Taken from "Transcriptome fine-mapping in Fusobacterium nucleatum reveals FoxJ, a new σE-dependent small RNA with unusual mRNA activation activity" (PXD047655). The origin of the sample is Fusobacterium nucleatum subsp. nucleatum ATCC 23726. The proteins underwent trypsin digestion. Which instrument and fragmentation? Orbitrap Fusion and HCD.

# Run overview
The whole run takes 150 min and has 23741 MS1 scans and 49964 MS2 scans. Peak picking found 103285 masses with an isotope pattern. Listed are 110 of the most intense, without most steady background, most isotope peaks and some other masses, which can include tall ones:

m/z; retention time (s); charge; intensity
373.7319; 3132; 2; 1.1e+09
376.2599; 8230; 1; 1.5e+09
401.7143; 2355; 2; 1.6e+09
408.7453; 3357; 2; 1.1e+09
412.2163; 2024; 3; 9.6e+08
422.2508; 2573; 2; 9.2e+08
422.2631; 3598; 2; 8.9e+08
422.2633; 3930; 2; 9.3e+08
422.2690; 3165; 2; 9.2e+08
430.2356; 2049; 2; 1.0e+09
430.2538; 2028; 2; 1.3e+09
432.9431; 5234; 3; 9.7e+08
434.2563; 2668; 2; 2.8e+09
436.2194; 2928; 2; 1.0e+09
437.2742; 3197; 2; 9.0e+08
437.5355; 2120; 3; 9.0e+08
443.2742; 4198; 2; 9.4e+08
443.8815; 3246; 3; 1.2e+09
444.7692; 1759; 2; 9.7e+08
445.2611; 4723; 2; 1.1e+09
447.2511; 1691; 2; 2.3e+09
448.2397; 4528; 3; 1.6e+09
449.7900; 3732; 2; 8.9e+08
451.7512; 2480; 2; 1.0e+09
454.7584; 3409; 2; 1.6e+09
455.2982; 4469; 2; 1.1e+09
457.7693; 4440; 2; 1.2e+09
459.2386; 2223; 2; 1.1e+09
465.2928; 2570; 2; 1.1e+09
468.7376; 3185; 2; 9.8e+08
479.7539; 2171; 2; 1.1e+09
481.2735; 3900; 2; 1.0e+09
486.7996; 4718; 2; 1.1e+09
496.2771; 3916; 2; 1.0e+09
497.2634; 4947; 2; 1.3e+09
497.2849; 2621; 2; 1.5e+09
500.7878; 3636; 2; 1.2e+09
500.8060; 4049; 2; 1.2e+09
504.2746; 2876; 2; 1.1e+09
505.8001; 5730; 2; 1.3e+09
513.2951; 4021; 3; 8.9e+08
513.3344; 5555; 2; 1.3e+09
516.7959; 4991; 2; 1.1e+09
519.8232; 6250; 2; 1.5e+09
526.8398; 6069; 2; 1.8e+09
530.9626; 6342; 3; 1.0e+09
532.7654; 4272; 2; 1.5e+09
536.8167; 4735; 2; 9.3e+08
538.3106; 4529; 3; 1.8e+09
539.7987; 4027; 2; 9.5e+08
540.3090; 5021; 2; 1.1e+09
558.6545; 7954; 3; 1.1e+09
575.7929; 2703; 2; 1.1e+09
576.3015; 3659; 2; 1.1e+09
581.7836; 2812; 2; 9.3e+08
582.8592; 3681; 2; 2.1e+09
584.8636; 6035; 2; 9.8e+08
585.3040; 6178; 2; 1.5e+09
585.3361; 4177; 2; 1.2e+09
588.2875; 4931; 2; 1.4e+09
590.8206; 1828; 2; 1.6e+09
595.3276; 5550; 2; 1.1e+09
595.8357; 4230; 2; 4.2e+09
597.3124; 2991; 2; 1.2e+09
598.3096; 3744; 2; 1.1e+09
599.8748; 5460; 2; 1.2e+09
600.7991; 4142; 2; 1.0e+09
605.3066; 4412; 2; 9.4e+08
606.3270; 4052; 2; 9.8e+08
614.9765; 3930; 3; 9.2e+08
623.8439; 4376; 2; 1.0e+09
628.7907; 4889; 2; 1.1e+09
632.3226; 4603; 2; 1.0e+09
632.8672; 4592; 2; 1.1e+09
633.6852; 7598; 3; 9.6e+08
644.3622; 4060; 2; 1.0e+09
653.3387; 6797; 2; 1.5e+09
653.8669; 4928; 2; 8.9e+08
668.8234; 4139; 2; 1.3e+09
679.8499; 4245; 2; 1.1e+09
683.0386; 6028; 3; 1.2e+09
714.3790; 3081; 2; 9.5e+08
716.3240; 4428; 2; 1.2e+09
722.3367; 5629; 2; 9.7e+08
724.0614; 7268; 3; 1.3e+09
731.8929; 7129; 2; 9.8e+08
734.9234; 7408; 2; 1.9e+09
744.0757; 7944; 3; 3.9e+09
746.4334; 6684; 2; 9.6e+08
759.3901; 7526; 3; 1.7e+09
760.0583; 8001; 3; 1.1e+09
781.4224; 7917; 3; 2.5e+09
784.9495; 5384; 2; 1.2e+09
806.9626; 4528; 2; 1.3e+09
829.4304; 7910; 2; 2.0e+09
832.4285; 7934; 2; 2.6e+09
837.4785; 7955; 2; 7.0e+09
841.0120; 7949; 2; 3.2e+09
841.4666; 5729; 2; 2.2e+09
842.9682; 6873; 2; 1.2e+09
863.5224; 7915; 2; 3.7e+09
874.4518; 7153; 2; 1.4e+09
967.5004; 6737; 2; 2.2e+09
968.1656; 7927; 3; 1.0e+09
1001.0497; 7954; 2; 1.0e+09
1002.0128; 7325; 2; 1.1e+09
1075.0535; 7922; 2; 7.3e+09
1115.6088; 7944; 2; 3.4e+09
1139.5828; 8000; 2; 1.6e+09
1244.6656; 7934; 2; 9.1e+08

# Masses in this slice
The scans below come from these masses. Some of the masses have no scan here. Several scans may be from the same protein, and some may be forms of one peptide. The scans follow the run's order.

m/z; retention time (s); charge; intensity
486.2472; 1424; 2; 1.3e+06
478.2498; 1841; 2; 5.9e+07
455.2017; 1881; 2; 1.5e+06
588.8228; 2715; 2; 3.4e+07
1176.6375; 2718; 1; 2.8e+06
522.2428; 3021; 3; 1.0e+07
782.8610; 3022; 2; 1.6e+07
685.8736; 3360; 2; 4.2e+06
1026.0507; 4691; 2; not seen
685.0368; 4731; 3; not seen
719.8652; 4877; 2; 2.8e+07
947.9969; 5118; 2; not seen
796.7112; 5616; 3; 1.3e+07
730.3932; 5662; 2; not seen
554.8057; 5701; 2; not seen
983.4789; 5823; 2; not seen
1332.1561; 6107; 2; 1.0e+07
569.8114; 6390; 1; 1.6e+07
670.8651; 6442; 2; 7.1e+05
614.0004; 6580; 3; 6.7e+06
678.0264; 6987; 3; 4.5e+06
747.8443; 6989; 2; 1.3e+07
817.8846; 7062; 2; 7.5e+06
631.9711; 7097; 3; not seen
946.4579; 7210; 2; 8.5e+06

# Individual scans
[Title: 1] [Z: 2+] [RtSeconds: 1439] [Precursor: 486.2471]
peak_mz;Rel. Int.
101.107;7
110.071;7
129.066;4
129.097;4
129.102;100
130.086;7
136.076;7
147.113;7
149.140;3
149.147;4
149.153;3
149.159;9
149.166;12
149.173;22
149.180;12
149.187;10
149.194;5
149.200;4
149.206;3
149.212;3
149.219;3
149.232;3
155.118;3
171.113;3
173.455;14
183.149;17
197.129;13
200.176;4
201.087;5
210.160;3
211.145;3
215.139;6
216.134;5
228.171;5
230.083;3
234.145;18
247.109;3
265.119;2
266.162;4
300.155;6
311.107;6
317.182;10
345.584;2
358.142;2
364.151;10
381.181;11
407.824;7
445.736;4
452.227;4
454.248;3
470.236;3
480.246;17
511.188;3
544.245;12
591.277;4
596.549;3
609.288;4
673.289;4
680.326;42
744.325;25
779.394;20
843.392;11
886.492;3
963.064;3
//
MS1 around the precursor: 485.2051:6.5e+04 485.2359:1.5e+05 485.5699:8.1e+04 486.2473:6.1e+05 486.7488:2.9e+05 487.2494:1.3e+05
Shortlist:
1. KVAEYM[Oxidation]SK (near certain)
Fragment matches: 101.107 a(1) | 129.102 y(1)-H2O | 130.086 y(1)-NH3 | 136.076 Imm-Y | 147.113 y(1) | 200.176 a(2) | 210.160 b(2)-H2O | 211.145 b(2)-NH3 | 216.134 y(2)-H2O | 228.171 b(2) | 234.145 y(2) | 300.155 int VAE | 317.182 y(3)-CH4SO | 364.151 y(3)-NH3 | 381.181 y(3) | 454.248 precursor-CH4SO^2 | 480.246 y(4)-CH4SO | 511.188 int AEYM[Oxidation] | 544.245 y(4) | 609.288 y(5)-CH4SO | 673.289 y(5) | 680.326 y(6)-CH4SO | 744.325 y(6) | 779.394 y(7)-CH4SO | 843.392 y(7)

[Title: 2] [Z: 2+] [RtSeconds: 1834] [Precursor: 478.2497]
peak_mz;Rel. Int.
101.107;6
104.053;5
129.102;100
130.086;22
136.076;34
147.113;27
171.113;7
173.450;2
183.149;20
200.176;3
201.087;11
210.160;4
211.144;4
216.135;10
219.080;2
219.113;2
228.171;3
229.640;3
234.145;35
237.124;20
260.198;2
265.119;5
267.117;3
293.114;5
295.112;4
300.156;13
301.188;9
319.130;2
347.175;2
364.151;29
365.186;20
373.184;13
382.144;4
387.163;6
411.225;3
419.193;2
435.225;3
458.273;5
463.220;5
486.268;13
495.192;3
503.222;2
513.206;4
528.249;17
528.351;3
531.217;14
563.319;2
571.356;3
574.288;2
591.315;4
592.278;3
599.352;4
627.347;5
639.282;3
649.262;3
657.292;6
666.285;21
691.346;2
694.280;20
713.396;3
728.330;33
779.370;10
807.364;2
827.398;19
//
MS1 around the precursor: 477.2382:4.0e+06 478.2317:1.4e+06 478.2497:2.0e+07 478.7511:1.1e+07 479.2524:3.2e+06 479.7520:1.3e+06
Compared with scan 1, this peptide measures about 15.99 Da lighter. The peaks in common include scan 1's b(2), y(1) and y(2). Shifted by that mass: that scan's y(3) to 365.186, y(4) to 528.249, y(5) to 657.292, y(6) to 728.330, y(7) to 827.398.
Shortlist:
1. KVAEYMSK (near certain)
Fragment matches: 101.107 a(1) | 104.053 Imm-M | 129.102 y(1)-H2O | 130.086 y(1)-NH3 | 136.076 Imm-Y | 147.113 y(1) | 200.176 a(2) | 210.160 b(2)-H2O | 211.144 b(2)-NH3 | 216.135 y(2)-H2O | 228.171 b(2) | 234.145 y(2) | 300.156 int VAE | 347.175 y(3)-H2O | 364.151 int AEY | 365.186 y(3) | 382.144 int YMS | 411.225 b(4)-NH3 | 463.220 int VAEY | 495.192 int AEYM | 528.249 y(4) | 563.319 a(5) | 574.288 b(5)-NH3 | 591.315 b(5) | 639.282 y(5)-H2O | 657.292 y(5) | 728.330 y(6) | 827.398 y(7)

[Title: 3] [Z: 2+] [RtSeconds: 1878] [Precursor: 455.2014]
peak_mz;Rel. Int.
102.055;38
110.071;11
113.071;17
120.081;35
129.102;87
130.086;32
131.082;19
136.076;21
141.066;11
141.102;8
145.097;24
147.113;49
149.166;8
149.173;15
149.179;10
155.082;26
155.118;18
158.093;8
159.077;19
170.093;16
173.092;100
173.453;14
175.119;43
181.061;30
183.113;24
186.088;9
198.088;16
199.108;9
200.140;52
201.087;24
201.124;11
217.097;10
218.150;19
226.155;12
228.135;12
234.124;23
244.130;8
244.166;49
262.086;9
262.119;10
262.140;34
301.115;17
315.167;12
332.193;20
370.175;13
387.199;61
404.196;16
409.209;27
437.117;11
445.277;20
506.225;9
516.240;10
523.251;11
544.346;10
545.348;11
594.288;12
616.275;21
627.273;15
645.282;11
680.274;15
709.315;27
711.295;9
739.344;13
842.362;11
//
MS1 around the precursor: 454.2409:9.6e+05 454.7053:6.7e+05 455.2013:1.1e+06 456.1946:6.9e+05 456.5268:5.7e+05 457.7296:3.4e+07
Shortlist:
1. AEDANFDK (near certain)
Fragment matches: 102.055 Imm-E | 120.081 Imm-F | 129.102 y(1)-H2O | 130.086 y(1)-NH3 | 147.113 y(1) | 173.092 a(2) | 201.087 b(2) | 244.130 y(2)-H2O | 262.140 y(2) | 301.115 int DAN | 409.209 y(3) | 506.225 y(4)-NH3 | 523.251 y(4) | 594.288 y(5) | 709.315 y(6)

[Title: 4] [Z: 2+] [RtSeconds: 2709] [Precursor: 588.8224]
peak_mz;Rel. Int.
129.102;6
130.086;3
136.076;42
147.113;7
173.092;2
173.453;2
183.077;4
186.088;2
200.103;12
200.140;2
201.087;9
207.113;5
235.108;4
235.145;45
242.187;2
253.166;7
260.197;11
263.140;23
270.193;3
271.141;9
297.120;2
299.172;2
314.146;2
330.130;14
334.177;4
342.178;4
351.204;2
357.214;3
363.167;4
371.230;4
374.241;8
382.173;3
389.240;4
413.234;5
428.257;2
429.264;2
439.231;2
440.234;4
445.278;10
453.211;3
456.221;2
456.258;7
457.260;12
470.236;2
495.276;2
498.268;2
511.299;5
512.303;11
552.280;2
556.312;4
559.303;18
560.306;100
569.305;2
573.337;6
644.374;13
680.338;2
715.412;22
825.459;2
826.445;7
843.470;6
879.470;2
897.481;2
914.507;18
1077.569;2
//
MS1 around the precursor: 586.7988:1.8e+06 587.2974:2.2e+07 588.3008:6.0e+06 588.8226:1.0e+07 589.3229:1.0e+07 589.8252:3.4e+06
Shortlist:
1. VYAQAAQANLK (near certain)
Fragment matches: 129.102 y(1)-H2O | 130.086 y(1)-NH3 | 136.076 Imm-Y | 147.113 y(1) | 186.088 int AN | 200.103 int AQ | 207.113 int YA-CO | 235.108 int YA | 235.145 a(2) | 242.187 y(2)-H2O | 260.197 y(2) | 263.140 b(2) | 271.141 int AQA | 299.172 int ANL | 314.146 int QAN | 334.177 b(3) | 342.178 int AQAA | 357.214 y(3)-NH3 | 363.167 int YAQ | 374.241 y(3) | 445.278 y(4) | 556.312 y(5)-NH3 | 573.337 y(5) | 644.374 y(6) | 715.412 y(7) | 826.445 y(8)-NH3 | 843.470 y(8) | 897.481 y(9)-NH3 | 914.507 y(9) | 1077.569 y(10)

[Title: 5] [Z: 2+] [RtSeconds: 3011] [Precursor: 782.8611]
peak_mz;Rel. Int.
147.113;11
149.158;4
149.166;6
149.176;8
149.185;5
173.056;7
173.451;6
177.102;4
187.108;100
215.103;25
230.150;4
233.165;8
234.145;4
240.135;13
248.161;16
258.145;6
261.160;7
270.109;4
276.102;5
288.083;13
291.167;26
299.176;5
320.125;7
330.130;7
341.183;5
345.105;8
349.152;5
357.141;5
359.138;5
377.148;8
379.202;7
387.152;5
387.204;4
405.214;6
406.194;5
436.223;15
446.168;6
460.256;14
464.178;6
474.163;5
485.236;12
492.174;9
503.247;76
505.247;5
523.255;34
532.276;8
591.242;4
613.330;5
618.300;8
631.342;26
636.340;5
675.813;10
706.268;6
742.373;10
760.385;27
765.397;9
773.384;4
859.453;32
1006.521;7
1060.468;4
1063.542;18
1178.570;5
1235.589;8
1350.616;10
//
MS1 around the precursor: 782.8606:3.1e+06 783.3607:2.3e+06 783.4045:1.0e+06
Shortlist:
1. DVDGDGFVEKPDGSK (near certain)
Fragment matches: 147.113 y(1) | 173.056 int DG | 187.108 a(2) | 215.103 b(2) | 230.150 int EK-CO | 234.145 y(2) | 240.135 int EK-H2O | 258.145 int EK | 270.109 int PDG | 288.083 int DGD | 291.167 y(3) | 320.125 int DGF | 330.130 b(3) | 341.183 int KPD | 345.105 int DGDG | 357.141 int PDGS | 377.148 int GDGF | 387.152 b(4) | 406.194 y(4) | 485.236 y(5)-H2O | 503.247 y(5) | 532.276 y(10)^2 | 613.330 y(6)-H2O | 618.300 y(12)^2 | 631.342 y(6) | 675.813 y(13)^2 | 706.268 b(7) | 742.373 y(7)-H2O | 760.385 y(7) | 859.453 y(8) | 1006.521 y(9) | 1063.542 y(10) | 1178.570 y(11) | 1235.589 y(12) | 1350.616 y(13)

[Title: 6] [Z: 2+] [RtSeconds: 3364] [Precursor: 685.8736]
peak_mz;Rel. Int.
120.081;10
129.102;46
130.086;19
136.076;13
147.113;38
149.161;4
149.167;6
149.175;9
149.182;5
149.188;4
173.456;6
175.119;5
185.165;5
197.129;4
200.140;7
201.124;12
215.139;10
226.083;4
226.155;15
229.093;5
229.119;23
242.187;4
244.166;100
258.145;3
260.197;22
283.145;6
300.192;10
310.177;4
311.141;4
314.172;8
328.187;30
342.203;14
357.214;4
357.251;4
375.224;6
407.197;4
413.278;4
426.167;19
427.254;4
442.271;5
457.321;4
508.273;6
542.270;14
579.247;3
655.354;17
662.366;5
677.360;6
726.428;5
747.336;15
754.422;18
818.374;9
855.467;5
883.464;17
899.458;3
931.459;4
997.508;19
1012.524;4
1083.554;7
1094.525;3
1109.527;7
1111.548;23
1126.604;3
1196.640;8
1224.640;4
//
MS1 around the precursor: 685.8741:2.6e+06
Shortlist:
1. GNRVDLVENNLK (near certain)
Fragment matches: 129.102 y(1)-H2O | 130.086 y(1)-NH3 | 147.113 y(1) | 242.187 y(2)-H2O | 260.197 y(2) | 328.187 int VDL | 342.203 int LVE | 357.214 y(3)-NH3 | 427.254 int VDLV | 542.270 b(5) | 655.354 b(6) | 677.360 precursor-NH3^2 | 726.428 a(7) | 754.422 b(7) | 855.467 a(8) | 883.464 b(8) | 997.508 b(9) | 1083.554 a(10) | 1094.525 b(10)-NH3 | 1111.548 b(10) | 1196.640 a(11) | 1224.640 b(11)

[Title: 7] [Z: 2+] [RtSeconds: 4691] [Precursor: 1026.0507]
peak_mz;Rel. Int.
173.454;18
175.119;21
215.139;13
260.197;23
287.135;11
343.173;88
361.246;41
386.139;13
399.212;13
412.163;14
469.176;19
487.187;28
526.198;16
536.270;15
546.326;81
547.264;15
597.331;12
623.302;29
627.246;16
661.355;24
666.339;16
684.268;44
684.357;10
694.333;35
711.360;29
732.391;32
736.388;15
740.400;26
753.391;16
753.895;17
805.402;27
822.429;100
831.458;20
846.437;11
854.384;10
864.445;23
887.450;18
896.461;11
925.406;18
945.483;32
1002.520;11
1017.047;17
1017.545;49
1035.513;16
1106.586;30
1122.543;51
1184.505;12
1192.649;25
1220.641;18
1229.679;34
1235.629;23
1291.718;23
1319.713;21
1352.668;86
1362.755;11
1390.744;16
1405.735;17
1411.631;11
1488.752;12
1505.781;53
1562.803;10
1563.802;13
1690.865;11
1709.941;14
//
Shortlist:
1. RADGFFKPTSIVADGQTLK (near certain)
Fragment matches: 215.139 int TL | 260.197 y(2) | 287.135 int GQT | 343.173 b(3) | 361.246 y(3) | 546.326 y(5) | 547.264 b(5) | 661.355 y(6) | 666.339 a(6) | 694.333 b(6) | 732.391 y(7) | 753.391 b(14)^2 | 753.895 b(14)^2 isotope | 805.402 b(7)-NH3 | 822.429 b(7) | 831.458 y(8) | 887.450 b(17)-H2O^2 | 896.461 b(17)^2 | 1002.520 b(9)-H2O | 1017.047 precursor-H2O^2 | 1017.545 precursor-NH3^2 | 1192.649 a(11) | 1220.641 b(11) | 1229.679 y(12) | 1291.718 a(12) | 1319.713 b(12) | 1362.755 a(13) | 1390.744 b(13) | 1488.752 b(14)-NH3 | 1505.781 b(14) | 1562.803 b(15) | 1563.802 b(15) isotope | 1690.865 b(16)

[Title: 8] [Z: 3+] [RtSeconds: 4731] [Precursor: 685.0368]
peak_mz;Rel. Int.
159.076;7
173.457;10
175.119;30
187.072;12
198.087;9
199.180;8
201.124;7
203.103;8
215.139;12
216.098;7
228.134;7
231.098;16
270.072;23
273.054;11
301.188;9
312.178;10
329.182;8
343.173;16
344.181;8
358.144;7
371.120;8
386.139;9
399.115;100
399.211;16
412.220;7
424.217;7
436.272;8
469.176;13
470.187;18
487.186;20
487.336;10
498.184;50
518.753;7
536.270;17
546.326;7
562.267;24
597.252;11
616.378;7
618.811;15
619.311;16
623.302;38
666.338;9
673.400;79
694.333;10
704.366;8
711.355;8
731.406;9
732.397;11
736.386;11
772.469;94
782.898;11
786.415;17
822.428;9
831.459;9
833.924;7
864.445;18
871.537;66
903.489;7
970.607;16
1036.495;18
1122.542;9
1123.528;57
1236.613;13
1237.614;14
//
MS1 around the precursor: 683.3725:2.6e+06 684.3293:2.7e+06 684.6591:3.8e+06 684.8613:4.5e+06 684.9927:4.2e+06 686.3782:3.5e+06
Shortlist:
1. RADGFFKPTSIVADGQTLK at M+2 (likely)
Fragment matches: 343.173 b(3) | 546.326 y(5) | 666.338 a(6) | 694.333 b(6) | 732.397 y(7) | 822.428 b(7) | 831.459 y(8)

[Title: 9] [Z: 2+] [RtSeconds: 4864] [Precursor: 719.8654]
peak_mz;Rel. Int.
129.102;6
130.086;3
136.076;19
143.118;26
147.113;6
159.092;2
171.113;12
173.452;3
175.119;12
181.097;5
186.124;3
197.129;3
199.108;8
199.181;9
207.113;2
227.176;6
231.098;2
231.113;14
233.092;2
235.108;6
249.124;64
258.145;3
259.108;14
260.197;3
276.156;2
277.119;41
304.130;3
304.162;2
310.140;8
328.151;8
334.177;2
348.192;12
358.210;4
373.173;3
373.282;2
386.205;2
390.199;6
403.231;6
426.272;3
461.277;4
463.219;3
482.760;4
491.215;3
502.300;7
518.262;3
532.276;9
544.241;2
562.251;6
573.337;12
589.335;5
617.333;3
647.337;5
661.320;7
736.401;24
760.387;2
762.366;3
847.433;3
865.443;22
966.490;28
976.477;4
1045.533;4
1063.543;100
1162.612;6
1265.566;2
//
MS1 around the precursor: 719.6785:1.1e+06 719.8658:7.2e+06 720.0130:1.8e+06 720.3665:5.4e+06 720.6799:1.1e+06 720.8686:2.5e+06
Shortlist:
1. EFVPTEYAVVER (near certain)
Fragment matches: 136.076 Imm-Y | 143.118 int AV-CO | 171.113 int AV | 175.119 y(1) | 181.097 int PT-H2O | 197.129 int VP | 199.108 int PT | 207.113 int YA-CO | 231.098 int TE | 235.108 int YA | 249.124 a(2) | 259.108 b(2)-H2O | 277.119 b(2) | 304.162 y(2) | 310.140 int PTE-H2O | 328.151 int PTE | 334.177 int YAV | 348.192 a(3) | 386.205 y(3)-NH3 | 403.231 y(3) | 463.219 int EYAV | 491.215 int PTEY | 502.300 y(4) | 532.276 y(9)^2 | 562.251 int PTEYA | 573.337 y(5) | 661.320 int PTEYAV | 736.401 y(6) | 847.433 y(7)-H2O | 865.443 y(7) | 966.490 y(8) | 1045.533 y(9)-H2O | 1063.543 y(9) | 1162.612 y(10)

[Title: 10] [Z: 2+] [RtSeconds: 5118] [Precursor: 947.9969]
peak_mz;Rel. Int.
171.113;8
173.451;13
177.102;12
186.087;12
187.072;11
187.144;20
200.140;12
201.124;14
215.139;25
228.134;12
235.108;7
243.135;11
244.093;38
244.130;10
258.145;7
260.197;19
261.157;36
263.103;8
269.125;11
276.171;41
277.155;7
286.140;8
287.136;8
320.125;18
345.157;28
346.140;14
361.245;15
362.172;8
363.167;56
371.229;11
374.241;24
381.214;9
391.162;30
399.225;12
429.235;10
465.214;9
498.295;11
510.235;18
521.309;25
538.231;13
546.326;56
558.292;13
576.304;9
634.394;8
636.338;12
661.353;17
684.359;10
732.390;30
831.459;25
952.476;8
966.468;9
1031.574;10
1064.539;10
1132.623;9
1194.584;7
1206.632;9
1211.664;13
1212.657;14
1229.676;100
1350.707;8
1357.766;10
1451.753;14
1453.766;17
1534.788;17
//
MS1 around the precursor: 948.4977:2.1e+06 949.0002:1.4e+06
Relative to scan 7, this peptide measures about 156.11 Da lighter. Shared peaks include scan 7's y(2), y(3), y(5), y(6), y(7), y(8) and y(12). Shifted by that mass: scan 7's b(3) to 187.072 (b(2) here), b(5) to 391.162 (b(4) here), b(6) to 538.231 (b(5) here), b(11) to 1064.539 (b(10) here).
Shortlist:
1. ADGFFKPTSIVADGQTLK (near certain)
Fragment matches: 187.072 b(2) | 244.093 b(3) | 260.197 y(2) | 269.125 int GQT-H2O | 286.140 int PTS | 287.136 int GQT | 320.125 int DGF | 361.245 y(3) | 363.167 a(4) | 371.229 int SIVA | 391.162 b(4) | 399.225 int PTSI | 498.295 int PTSIV | 510.235 a(5) | 538.231 b(5) | 546.326 y(5) | 661.353 y(6) | 732.390 y(7) | 831.459 y(8) | 1031.574 y(10) | 1064.539 b(10) | 1132.623 y(11) | 1211.664 y(12)-H2O | 1212.657 y(12)-NH3 | 1229.676 y(12) | 1357.766 y(13)

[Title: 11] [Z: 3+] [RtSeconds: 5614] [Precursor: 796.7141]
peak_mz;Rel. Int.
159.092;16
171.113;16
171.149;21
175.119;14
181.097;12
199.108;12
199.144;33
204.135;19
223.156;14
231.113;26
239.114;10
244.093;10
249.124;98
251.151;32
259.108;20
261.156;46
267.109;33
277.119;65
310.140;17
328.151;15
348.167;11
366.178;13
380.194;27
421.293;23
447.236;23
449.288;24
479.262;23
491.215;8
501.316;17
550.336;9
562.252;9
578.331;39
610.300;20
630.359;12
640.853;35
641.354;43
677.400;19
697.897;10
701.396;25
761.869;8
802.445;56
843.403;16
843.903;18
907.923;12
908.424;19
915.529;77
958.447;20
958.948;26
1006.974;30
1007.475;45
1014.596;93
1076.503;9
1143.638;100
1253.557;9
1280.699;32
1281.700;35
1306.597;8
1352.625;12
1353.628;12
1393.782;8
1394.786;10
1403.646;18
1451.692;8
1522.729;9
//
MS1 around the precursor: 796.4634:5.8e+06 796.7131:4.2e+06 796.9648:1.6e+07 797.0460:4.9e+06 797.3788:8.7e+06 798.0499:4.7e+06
Compared with scan 9, the neutral mass is about 949.40 Da heavier. Shared peaks include scan 9's b(2). Shifted by that mass, divided by the ion's charge: scan 9's y(2) to 1253.557 (y(10) here), y(3) to 1352.625 (y(11) here), y(4) to 1451.692 (y(12) here), y(5) to 1522.729 (y(13) here), y(9)^2 to 1006.974 (y(17)^2 here).
Shortlist:
1. EFVPTEYAVVERNEDYWGGK (near certain)
Fragment matches: 159.092 Imm-W | 204.135 y(2) | 249.124 a(2) | 259.108 b(2)-H2O | 261.156 y(3) | 277.119 b(2) | 310.140 int PTE-H2O | 328.151 int PTE | 447.236 y(4) | 491.215 int PTEY | 562.252 int PTEYA | 610.300 y(5) | 761.869 y(13)^2 | 843.403 y(14)^2 | 843.903 y(14)^2 isotope | 907.923 y(15)^2 | 908.424 y(15)^2 isotope | 958.447 y(16)^2 | 958.948 y(16)^2 isotope | 1006.974 y(17)^2 | 1007.475 y(17)^2 isotope | 1253.557 y(10) | 1352.625 y(11) | 1353.628 y(11) isotope | 1451.692 y(12) | 1522.729 y(13)
Likely interfering peptide: VVLHEVLTAELAAAR, charge 2, m/z 796.46; its peaks: 175.119 y(1) | 199.144 b(2) | 449.288 b(4) | 501.316 y(5) | 578.331 b(5) | 630.359 y(6) | 677.400 b(6) | 701.396 y(7) | 802.445 y(8) | 915.529 y(9) | 1014.596 y(10) | 1143.638 y(11) | 1280.699 y(12) | 1393.782 y(13)

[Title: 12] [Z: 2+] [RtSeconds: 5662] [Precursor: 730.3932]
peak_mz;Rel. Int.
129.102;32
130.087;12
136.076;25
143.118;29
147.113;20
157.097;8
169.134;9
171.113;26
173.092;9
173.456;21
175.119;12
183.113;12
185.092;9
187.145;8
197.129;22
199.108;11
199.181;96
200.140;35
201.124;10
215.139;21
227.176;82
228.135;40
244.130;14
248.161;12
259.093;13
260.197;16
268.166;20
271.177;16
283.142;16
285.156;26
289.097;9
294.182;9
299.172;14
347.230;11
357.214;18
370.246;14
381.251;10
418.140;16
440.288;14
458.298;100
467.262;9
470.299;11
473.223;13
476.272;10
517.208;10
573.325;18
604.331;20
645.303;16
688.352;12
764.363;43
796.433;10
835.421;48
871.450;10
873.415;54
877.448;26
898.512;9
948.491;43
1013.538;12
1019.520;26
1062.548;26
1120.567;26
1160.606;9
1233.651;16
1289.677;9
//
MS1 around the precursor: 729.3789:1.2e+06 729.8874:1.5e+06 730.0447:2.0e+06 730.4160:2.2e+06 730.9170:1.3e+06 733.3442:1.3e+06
Shortlist:
1. VAGGINIFDDPTIK (near certain)
Fragment matches: 129.102 y(1)-H2O | 130.087 y(1)-NH3 | 143.118 a(2) | 147.113 y(1) | 171.113 b(2) | 200.140 a(3) | 228.135 b(3) | 260.197 y(2) | 285.156 b(4) | 299.172 int AGGI | 440.288 y(4)-H2O | 458.298 y(4) | 573.325 y(5) | 688.352 y(6) | 835.421 y(7) | 1062.548 y(9) | 1289.677 y(12)
Likely interfering peptide: LIITAAIC[Carbamidomethyl]GAEVTK, charge 2, m/z 730.41; its peaks: 227.176 b(2) | 248.161 y(2) | 347.230 y(3) | 476.272 y(4) | 604.331 y(6) | 764.363 y(7) | 877.448 y(8) | 1019.520 y(10) | 1120.567 y(11) | 1233.651 y(12)

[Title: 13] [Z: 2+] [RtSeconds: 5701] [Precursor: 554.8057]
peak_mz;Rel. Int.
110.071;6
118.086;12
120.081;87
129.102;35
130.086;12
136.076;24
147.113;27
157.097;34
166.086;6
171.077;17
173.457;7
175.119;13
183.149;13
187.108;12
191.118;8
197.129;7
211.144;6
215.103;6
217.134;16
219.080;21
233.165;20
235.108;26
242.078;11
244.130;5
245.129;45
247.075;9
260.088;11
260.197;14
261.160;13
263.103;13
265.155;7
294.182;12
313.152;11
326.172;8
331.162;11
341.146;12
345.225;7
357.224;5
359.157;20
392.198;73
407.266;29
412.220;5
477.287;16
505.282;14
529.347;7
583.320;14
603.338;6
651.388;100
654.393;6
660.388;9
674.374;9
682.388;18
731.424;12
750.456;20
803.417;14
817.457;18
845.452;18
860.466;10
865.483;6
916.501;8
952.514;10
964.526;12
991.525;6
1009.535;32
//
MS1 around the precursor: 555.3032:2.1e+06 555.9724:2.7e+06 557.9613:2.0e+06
Shortlist:
1. VGSDVPFFIK (near certain)
Fragment matches: 120.081 Imm-F | 129.102 a(2) | 130.086 y(1)-NH3 | 147.113 y(1) | 157.097 b(2) | 187.108 int DV-CO | 197.129 int VP | 215.103 int DV | 217.134 int PF-CO | 233.165 int FI-CO | 242.078 int GSD-H2O | 244.130 b(3) | 245.129 int PF | 260.088 int GSD | 260.197 y(2) | 261.160 int FI | 331.162 a(4) | 341.146 b(4)-H2O | 359.157 b(4) | 392.198 int PFF | 407.266 y(3) | 505.282 int PFFI | 651.388 y(5) | 750.456 y(6) | 865.483 y(7) | 952.514 y(8) | 991.525 y(9)-H2O | 1009.535 y(9)

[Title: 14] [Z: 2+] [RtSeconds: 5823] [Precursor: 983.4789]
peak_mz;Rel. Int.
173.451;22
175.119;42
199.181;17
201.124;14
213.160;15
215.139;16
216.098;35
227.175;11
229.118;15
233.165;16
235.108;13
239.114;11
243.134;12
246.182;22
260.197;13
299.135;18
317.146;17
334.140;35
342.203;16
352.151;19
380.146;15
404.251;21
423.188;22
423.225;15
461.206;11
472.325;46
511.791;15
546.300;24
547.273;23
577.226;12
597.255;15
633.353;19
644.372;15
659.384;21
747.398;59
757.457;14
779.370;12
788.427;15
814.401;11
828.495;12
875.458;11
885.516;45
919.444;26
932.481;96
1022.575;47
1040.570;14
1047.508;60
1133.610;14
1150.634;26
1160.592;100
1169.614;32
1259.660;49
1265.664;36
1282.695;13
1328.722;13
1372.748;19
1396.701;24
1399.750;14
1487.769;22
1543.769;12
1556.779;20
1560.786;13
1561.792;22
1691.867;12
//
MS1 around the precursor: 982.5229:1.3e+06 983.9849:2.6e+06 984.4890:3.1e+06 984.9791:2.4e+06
Shortlist:
1. STYAFMN[Deamidated]QHGALGDLALR (near certain)
Fragment matches: 175.119 y(1) | 334.140 b(3)-H2O | 352.151 b(3) | 423.188 b(4) | 472.325 y(4) | 511.791 y(10)^2 | 644.372 y(6) | 757.457 y(7) | 828.495 y(8) | 885.516 y(9) | 1022.575 y(10) | 1133.610 y(11)-NH3 | 1150.634 y(11) | 1265.664 y(12) | 1396.701 y(13) | 1543.769 y(14)

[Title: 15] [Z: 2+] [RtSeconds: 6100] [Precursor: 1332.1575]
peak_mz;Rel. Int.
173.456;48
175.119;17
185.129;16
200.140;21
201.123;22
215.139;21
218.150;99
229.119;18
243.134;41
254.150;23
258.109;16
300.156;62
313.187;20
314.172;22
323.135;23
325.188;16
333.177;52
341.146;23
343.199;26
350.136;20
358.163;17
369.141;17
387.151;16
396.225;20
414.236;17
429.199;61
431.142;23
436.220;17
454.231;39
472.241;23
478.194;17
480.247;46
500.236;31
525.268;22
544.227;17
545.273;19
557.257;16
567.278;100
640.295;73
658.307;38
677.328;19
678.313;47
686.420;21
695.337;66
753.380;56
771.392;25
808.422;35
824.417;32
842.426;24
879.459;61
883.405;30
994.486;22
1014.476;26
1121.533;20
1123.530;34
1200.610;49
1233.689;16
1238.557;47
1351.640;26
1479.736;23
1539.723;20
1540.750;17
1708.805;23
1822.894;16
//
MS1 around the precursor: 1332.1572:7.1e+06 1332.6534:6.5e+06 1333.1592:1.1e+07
Shortlist:
1. ADIEAGTLALNDKIDEDAIQSFDAK (near certain)
Fragment matches: 185.129 int LA | 200.140 y(2)-H2O | 201.123 y(2)-NH3 | 215.139 int TL | 218.150 y(2) | 229.119 int DI | 243.134 int IE | 258.109 int EAG | 300.156 b(3) | 313.187 int AIQ | 314.172 int IEA | 333.177 y(3) | 343.199 int AGTL | 350.136 int SFD | 358.163 int DIE | 429.199 b(4) | 431.142 int DEDA | 472.241 a(5) | 478.194 int QSFD | 480.247 y(4) | 500.236 b(5) | 557.257 b(6) | 567.278 y(5) | 640.295 b(7)-H2O | 658.307 b(7) | 677.328 y(6)-H2O | 678.313 y(6)-NH3 | 695.337 y(6) | 753.380 b(8)-H2O | 771.392 b(8) | 808.422 y(7) | 824.417 b(9)-H2O | 842.426 b(9) | 879.459 y(8) | 994.486 y(9) | 1123.530 y(10) | 1238.557 y(11) | 1351.640 y(12) | 1479.736 y(13) | 1708.805 y(15)

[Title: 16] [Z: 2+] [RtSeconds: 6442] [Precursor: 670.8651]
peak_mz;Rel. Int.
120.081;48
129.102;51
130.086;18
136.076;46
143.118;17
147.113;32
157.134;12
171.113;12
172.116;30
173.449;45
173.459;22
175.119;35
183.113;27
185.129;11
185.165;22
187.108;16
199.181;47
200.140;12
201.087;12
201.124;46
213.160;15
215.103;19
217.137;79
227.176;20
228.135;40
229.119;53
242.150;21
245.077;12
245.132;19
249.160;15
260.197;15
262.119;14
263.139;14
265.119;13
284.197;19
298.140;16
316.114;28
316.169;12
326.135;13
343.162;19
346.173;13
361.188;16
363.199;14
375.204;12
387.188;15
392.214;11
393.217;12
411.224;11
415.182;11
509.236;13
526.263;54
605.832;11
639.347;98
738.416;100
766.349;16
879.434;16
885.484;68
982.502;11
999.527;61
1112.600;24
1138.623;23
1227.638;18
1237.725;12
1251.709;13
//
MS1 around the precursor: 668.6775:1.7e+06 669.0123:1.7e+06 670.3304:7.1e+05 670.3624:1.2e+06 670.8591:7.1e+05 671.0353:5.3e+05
Shortlist:
1. LDLNFVIYTSR (near certain)
Fragment matches: 120.081 Imm-F | 136.076 Imm-Y | 175.119 y(1) | 185.165 int VI-CO | 200.140 int LN-CO | 201.124 a(2) | 213.160 int VI | 228.135 int LN | 229.119 b(2) | 262.119 int NF | 265.119 int YT | 343.162 int DLN | 346.173 y(3)-NH3 | 361.188 int NFV | 363.199 y(3) | 375.204 int LNF | 509.236 y(4)-NH3 | 526.263 y(4) | 639.347 y(5) | 738.416 y(6) | 885.484 y(7) | 982.502 y(8)-NH3 | 999.527 y(8) | 1227.638 y(10)

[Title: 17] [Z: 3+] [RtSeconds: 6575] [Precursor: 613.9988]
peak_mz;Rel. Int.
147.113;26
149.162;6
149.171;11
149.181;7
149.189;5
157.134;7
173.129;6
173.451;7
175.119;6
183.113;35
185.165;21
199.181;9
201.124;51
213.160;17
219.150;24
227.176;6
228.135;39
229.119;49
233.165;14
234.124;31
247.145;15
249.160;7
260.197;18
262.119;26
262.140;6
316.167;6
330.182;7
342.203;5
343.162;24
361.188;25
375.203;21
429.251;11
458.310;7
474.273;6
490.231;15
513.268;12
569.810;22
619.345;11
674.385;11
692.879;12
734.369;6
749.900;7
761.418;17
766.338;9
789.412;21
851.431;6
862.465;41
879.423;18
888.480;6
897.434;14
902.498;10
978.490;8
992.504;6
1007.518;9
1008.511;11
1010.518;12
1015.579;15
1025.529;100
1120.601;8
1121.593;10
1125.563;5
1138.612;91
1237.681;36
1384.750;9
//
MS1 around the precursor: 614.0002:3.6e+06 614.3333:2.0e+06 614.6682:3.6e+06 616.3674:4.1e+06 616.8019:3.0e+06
Relative to scan 16, the neutral mass is about 499.26 Da heavier. Recurring here: scan 16's b(2). Shifted by that mass: that scan's y(1) to 674.385 (y(5) here), y(3) to 862.465 (y(7) here), y(4) to 1025.529 (y(8) here), y(5) to 1138.612 (y(9) here), y(6) to 1237.681 (y(10) here).
Shortlist:
1. LDLNFVIYTSREELK (near certain)
Fragment matches: 147.113 y(1) | 185.165 int VI-CO | 201.124 a(2) | 213.160 int VI | 219.150 int FV-CO | 228.135 int LN | 229.119 b(2) | 234.124 int NF-CO | 247.145 int FV | 260.197 y(2) | 262.119 int NF | 342.203 b(3) | 343.162 int DLN | 361.188 int NFV | 375.203 int LNF | 474.273 int LNFV | 490.231 int DLNF | 513.268 y(8)^2 | 569.810 y(9)^2 | 619.345 y(10)^2 | 674.385 y(5) | 692.879 y(11)^2 | 749.900 y(12)^2 | 761.418 y(6) | 862.465 y(7) | 1007.518 y(8)-H2O | 1008.511 y(8)-NH3 | 1025.529 y(8) | 1120.601 y(9)-H2O | 1121.593 y(9)-NH3 | 1138.612 y(9) | 1237.681 y(10) | 1384.750 y(11)

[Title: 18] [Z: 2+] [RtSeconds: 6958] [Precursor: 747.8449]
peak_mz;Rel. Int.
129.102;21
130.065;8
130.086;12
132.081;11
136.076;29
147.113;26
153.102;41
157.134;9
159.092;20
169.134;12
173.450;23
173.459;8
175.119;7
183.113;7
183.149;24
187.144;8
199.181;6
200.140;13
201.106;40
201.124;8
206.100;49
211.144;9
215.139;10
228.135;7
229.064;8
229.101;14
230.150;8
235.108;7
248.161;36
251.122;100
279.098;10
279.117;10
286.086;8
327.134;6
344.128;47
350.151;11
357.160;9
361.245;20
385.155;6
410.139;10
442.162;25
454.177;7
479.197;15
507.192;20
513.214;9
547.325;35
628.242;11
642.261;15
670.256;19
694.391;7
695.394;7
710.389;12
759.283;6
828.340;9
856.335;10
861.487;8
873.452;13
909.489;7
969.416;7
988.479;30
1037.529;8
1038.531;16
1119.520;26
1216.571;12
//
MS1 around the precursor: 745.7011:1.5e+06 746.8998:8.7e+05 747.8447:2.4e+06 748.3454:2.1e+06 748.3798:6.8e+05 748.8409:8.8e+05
Shortlist:
1. MFPMDYYWLTK (near certain)
Fragment matches: 129.102 y(1)-H2O | 130.086 y(1)-NH3 | 136.076 Imm-Y | 147.113 y(1) | 159.092 Imm-W | 230.150 y(2)-H2O | 248.161 y(2) | 251.122 a(2) | 279.117 b(2) | 344.128 int PMD | 361.245 y(3) | 410.139 int MDY | 442.162 int DYY | 507.192 int PMDY | 513.214 int YYW | 547.325 y(4) | 628.242 int DYYW | 670.256 int PMDYY | 710.389 y(5) | 856.335 int PMDYYW | 873.452 y(6) | 988.479 y(7) | 1119.520 y(8) | 1216.571 y(9)

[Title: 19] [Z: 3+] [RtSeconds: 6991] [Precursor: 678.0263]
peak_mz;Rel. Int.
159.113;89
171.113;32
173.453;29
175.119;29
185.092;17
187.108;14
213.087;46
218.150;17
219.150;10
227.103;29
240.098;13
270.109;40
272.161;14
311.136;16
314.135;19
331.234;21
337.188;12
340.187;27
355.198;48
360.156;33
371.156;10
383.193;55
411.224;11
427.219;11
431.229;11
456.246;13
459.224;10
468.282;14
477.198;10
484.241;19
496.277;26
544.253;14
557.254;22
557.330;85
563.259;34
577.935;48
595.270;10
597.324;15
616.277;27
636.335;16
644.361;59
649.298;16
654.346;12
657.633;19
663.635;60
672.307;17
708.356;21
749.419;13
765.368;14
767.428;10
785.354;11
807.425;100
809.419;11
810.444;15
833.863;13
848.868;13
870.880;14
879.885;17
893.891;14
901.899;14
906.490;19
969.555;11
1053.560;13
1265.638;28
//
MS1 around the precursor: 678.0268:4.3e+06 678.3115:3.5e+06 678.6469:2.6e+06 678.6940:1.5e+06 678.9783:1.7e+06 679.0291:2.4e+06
Shortlist:
1. GITPDGIIPDFVYSPEIAK (near certain)
Fragment matches: 171.113 b(2) | 218.150 y(2) | 270.109 int PDG | 272.161 b(3) | 314.135 int TPD | 331.234 y(3) | 340.187 int PEI | 360.156 int PDF | 371.156 int TPDG | 383.193 int PDGI | 411.224 int PEIA | 427.219 int ITPD | 456.246 a(5) | 459.224 int PDFV | 477.198 int YSPE | 484.241 b(5) | 496.277 int PDGII | 557.330 y(5) | 636.335 b(7)-H2O | 644.361 y(6) | 654.346 b(7) | 749.419 b(8)-H2O | 767.428 b(8) | 807.425 y(7) | 906.490 y(8) | 1053.560 y(9) | 1265.638 y(11)

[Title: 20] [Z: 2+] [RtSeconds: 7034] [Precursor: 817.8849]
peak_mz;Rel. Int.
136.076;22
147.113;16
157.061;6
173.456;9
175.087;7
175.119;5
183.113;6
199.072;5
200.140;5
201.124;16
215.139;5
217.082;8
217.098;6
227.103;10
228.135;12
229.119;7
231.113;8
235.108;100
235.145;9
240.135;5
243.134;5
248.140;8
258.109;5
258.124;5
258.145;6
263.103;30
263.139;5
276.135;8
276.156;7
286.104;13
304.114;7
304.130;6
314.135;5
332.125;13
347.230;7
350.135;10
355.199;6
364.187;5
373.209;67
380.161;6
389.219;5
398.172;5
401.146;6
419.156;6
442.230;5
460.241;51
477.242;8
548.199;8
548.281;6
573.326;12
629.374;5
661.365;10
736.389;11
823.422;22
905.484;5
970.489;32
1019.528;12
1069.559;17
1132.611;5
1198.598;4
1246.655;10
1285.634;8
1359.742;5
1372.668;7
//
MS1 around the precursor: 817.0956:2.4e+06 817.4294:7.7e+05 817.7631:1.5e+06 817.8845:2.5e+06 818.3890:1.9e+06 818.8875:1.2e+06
Shortlist:
1. DFSSEVFSYLSPEK (near certain)
Fragment matches: 136.076 Imm-Y | 147.113 y(1) | 183.113 int LS-H2O | 199.072 int SE-H2O | 201.124 int LS | 217.082 int SE | 227.103 int PE | 229.119 int EV | 235.108 a(2) | 258.145 y(2)-H2O | 263.103 b(2) | 276.156 y(2) | 286.104 int SSE-H2O | 304.114 int SSE | 314.135 int SPE | 332.125 b(3)-H2O | 350.135 b(3) | 355.199 y(3)-H2O | 364.187 int SYL | 373.209 y(3) | 380.161 int FSY-H2O | 398.172 int FSY | 419.156 b(4)-H2O | 442.230 y(4)-H2O | 460.241 y(4) | 548.199 b(5)-H2O | 573.326 y(5) | 736.389 y(6) | 823.422 y(7) | 970.489 y(8) | 1069.559 y(9) | 1198.598 y(10) | 1285.634 y(11) | 1372.668 y(12)

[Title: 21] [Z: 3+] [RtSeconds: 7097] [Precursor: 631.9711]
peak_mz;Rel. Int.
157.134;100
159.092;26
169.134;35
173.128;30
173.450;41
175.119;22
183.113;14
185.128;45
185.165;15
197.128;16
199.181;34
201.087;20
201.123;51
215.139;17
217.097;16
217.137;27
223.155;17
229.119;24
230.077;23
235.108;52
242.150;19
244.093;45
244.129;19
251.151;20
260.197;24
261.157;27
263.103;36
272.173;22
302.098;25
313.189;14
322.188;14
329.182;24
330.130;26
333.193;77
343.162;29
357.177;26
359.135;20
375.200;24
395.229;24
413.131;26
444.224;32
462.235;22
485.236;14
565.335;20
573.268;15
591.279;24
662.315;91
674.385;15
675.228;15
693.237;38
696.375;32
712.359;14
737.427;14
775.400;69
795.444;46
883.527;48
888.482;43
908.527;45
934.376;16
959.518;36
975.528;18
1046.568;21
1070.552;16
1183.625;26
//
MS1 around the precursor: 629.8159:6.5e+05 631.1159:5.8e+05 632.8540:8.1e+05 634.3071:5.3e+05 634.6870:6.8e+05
Shortlist:
1. FDEN[Deamidated]GELQALLAEEWK at M+1 (very likely)
Fragment matches: 159.092 Imm-W | 235.108 a(2) | 263.103 b(2) | 302.098 int EN[Deamidated]G | 313.189 int LQA | 330.130 int AEE | 333.193 y(2) | 444.224 y(3)-H2O | 462.235 y(3) | 573.268 y(4)-H2O | 591.279 y(4) | 662.315 y(5) | 675.228 b(6)-H2O | 693.237 b(6) | 775.400 y(6) | 888.482 y(7) | 934.376 b(8) | 959.518 y(8) | 1070.552 y(9)-NH3

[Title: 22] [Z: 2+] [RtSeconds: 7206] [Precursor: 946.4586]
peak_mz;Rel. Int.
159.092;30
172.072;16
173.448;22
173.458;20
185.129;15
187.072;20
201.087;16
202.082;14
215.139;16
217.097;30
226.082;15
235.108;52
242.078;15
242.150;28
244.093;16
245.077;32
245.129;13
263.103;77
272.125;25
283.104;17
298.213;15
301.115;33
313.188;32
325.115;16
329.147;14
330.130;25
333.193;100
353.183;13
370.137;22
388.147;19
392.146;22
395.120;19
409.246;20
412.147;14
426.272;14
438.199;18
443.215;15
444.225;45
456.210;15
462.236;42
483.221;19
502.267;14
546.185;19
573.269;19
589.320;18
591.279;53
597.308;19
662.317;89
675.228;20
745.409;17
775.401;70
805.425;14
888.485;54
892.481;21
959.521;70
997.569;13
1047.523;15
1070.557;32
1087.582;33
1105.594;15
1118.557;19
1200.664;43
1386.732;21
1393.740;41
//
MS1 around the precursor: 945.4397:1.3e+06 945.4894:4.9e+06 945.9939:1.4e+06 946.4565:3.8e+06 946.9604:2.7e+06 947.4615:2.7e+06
Shortlist:
1. FDENGELQALLAEEWK (near certain)
Fragment matches: 159.092 Imm-W | 172.072 int NG | 185.129 int AL | 187.072 int GE | 201.087 int AE | 226.082 int EN-H2O | 235.108 a(2) | 242.150 int LQ | 244.093 int EN | 245.077 int DE | 263.103 b(2) | 283.104 int ENG-H2O | 298.213 int ALL | 301.115 int ENG | 313.188 int LQA | 330.130 int AEE | 333.193 y(2) | 392.146 b(3) | 426.272 int LQAL | 443.215 int LAEE | 444.225 y(3)-H2O | 462.236 y(3) | 546.185 b(5)-NH3 | 573.269 y(4)-H2O | 591.279 y(4) | 662.317 y(5) | 675.228 b(6)-NH3 | 775.401 y(6) | 888.485 y(7) | 959.521 y(8) | 1070.557 y(9)-NH3 | 1087.582 y(9) | 1200.664 y(10) | 1386.732 y(12)

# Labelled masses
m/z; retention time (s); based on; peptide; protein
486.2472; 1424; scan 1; KVAEYM[Oxidation]SK; peptidylprolyl isomerase (D5RBS6)
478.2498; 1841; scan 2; KVAEYMSK; peptidylprolyl isomerase (D5RBS6)
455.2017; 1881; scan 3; AEDANFDK; peptidylprolyl isomerase (D5RBS6) (or a close relative)
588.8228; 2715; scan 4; VYAQAAQANLK; ABC transporter, substrate-binding protein, family 5 (D5REK1)
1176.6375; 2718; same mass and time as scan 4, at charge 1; VYAQAAQANLK; ABC transporter, substrate-binding protein, family 5 (D5REK1)
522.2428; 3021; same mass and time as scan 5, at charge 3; DVDGDGFVEKPDGSK; ABC transporter, substrate-binding protein, family 5 (D5REK1)
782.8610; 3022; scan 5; DVDGDGFVEKPDGSK; ABC transporter, substrate-binding protein, family 5 (D5REK1)
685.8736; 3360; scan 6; GNRVDLVENNLK; ispE
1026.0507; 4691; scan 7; RADGFFKPTSIVADGQTLK; ABC transporter, substrate-binding protein, family 5 (D5REK1)
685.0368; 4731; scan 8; RADGFFKPTSIVADGQTLK at M+2 (uncertain); ABC transporter, substrate-binding protein, family 5 (D5REK1), if the peptide is right
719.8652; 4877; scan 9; EFVPTEYAVVER; ABC transporter, substrate-binding protein, family 5 (D5REK1)
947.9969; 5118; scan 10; ADGFFKPTSIVADGQTLK; ABC transporter, substrate-binding protein, family 5 (D5REK1)
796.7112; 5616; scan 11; EFVPTEYAVVERNEDYWGGK; ABC transporter, substrate-binding protein, family 5 (D5REK1)
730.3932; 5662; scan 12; VAGGINIFDDPTIK; Periplasmic binding protein (D5RA94)
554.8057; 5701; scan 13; VGSDVPFFIK; ispE
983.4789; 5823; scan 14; STYAFMN[Deamidated]QHGALGDLALR; ABC transporter, substrate-binding protein, family 5 (D5REK1)
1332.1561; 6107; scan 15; ADIEAGTLALNDKIDEDAIQSFDAK; peptidylprolyl isomerase (D5RBS6)
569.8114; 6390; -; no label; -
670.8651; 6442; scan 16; LDLNFVIYTSR; ABC transporter, substrate-binding protein, family 5 (D5REK1)
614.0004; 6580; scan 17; LDLNFVIYTSREELK; ABC transporter, substrate-binding protein, family 5 (D5REK1)
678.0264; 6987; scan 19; GITPDGIIPDFVYSPEIAK; peptidylprolyl isomerase (D5RBS6)
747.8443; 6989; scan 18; MFPMDYYWLTK; ABC transporter, substrate-binding protein, family 5 (D5REK1)
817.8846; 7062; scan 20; DFSSEVFSYLSPEK; mgtE
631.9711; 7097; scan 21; FDEN[Deamidated]GELQALLAEEWK at M+1; ABC transporter, substrate-binding protein, family 5 (D5REK1)
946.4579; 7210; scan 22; FDENGELQALLAEEWK; ABC transporter, substrate-binding protein, family 5 (D5REK1)

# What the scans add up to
- Scans 1, 2, 3, 15 and 19: 4 peptides of peptidylprolyl isomerase (HMPREF0397_0661, D5RBS6). These scans cover residues 460-503, 534-541 and 554-561 of its 563 residues. 1 of the peptides could also come from a close relative.
- Scans 4, 5, 7, 9, 10, 11, 14, 16, 17, 18, 21 and 22: 11 peptides of ABC transporter, substrate-binding protein, family 5 (HMPREF0397_1636, D5REK1). These scans cover residues 78-93, 135-153, 199-218, 274-291, 352-392 and 510-520 of its 526 residues. Scan 8 may belong here too.
- Scans 6 and 13: 2 peptides of 4-diphosphocytidyl-2-C-methyl-D-erythritol kinase (ispE, Q8R6C8). These scans cover residues 140-149 and 159-170 of its 294 residues.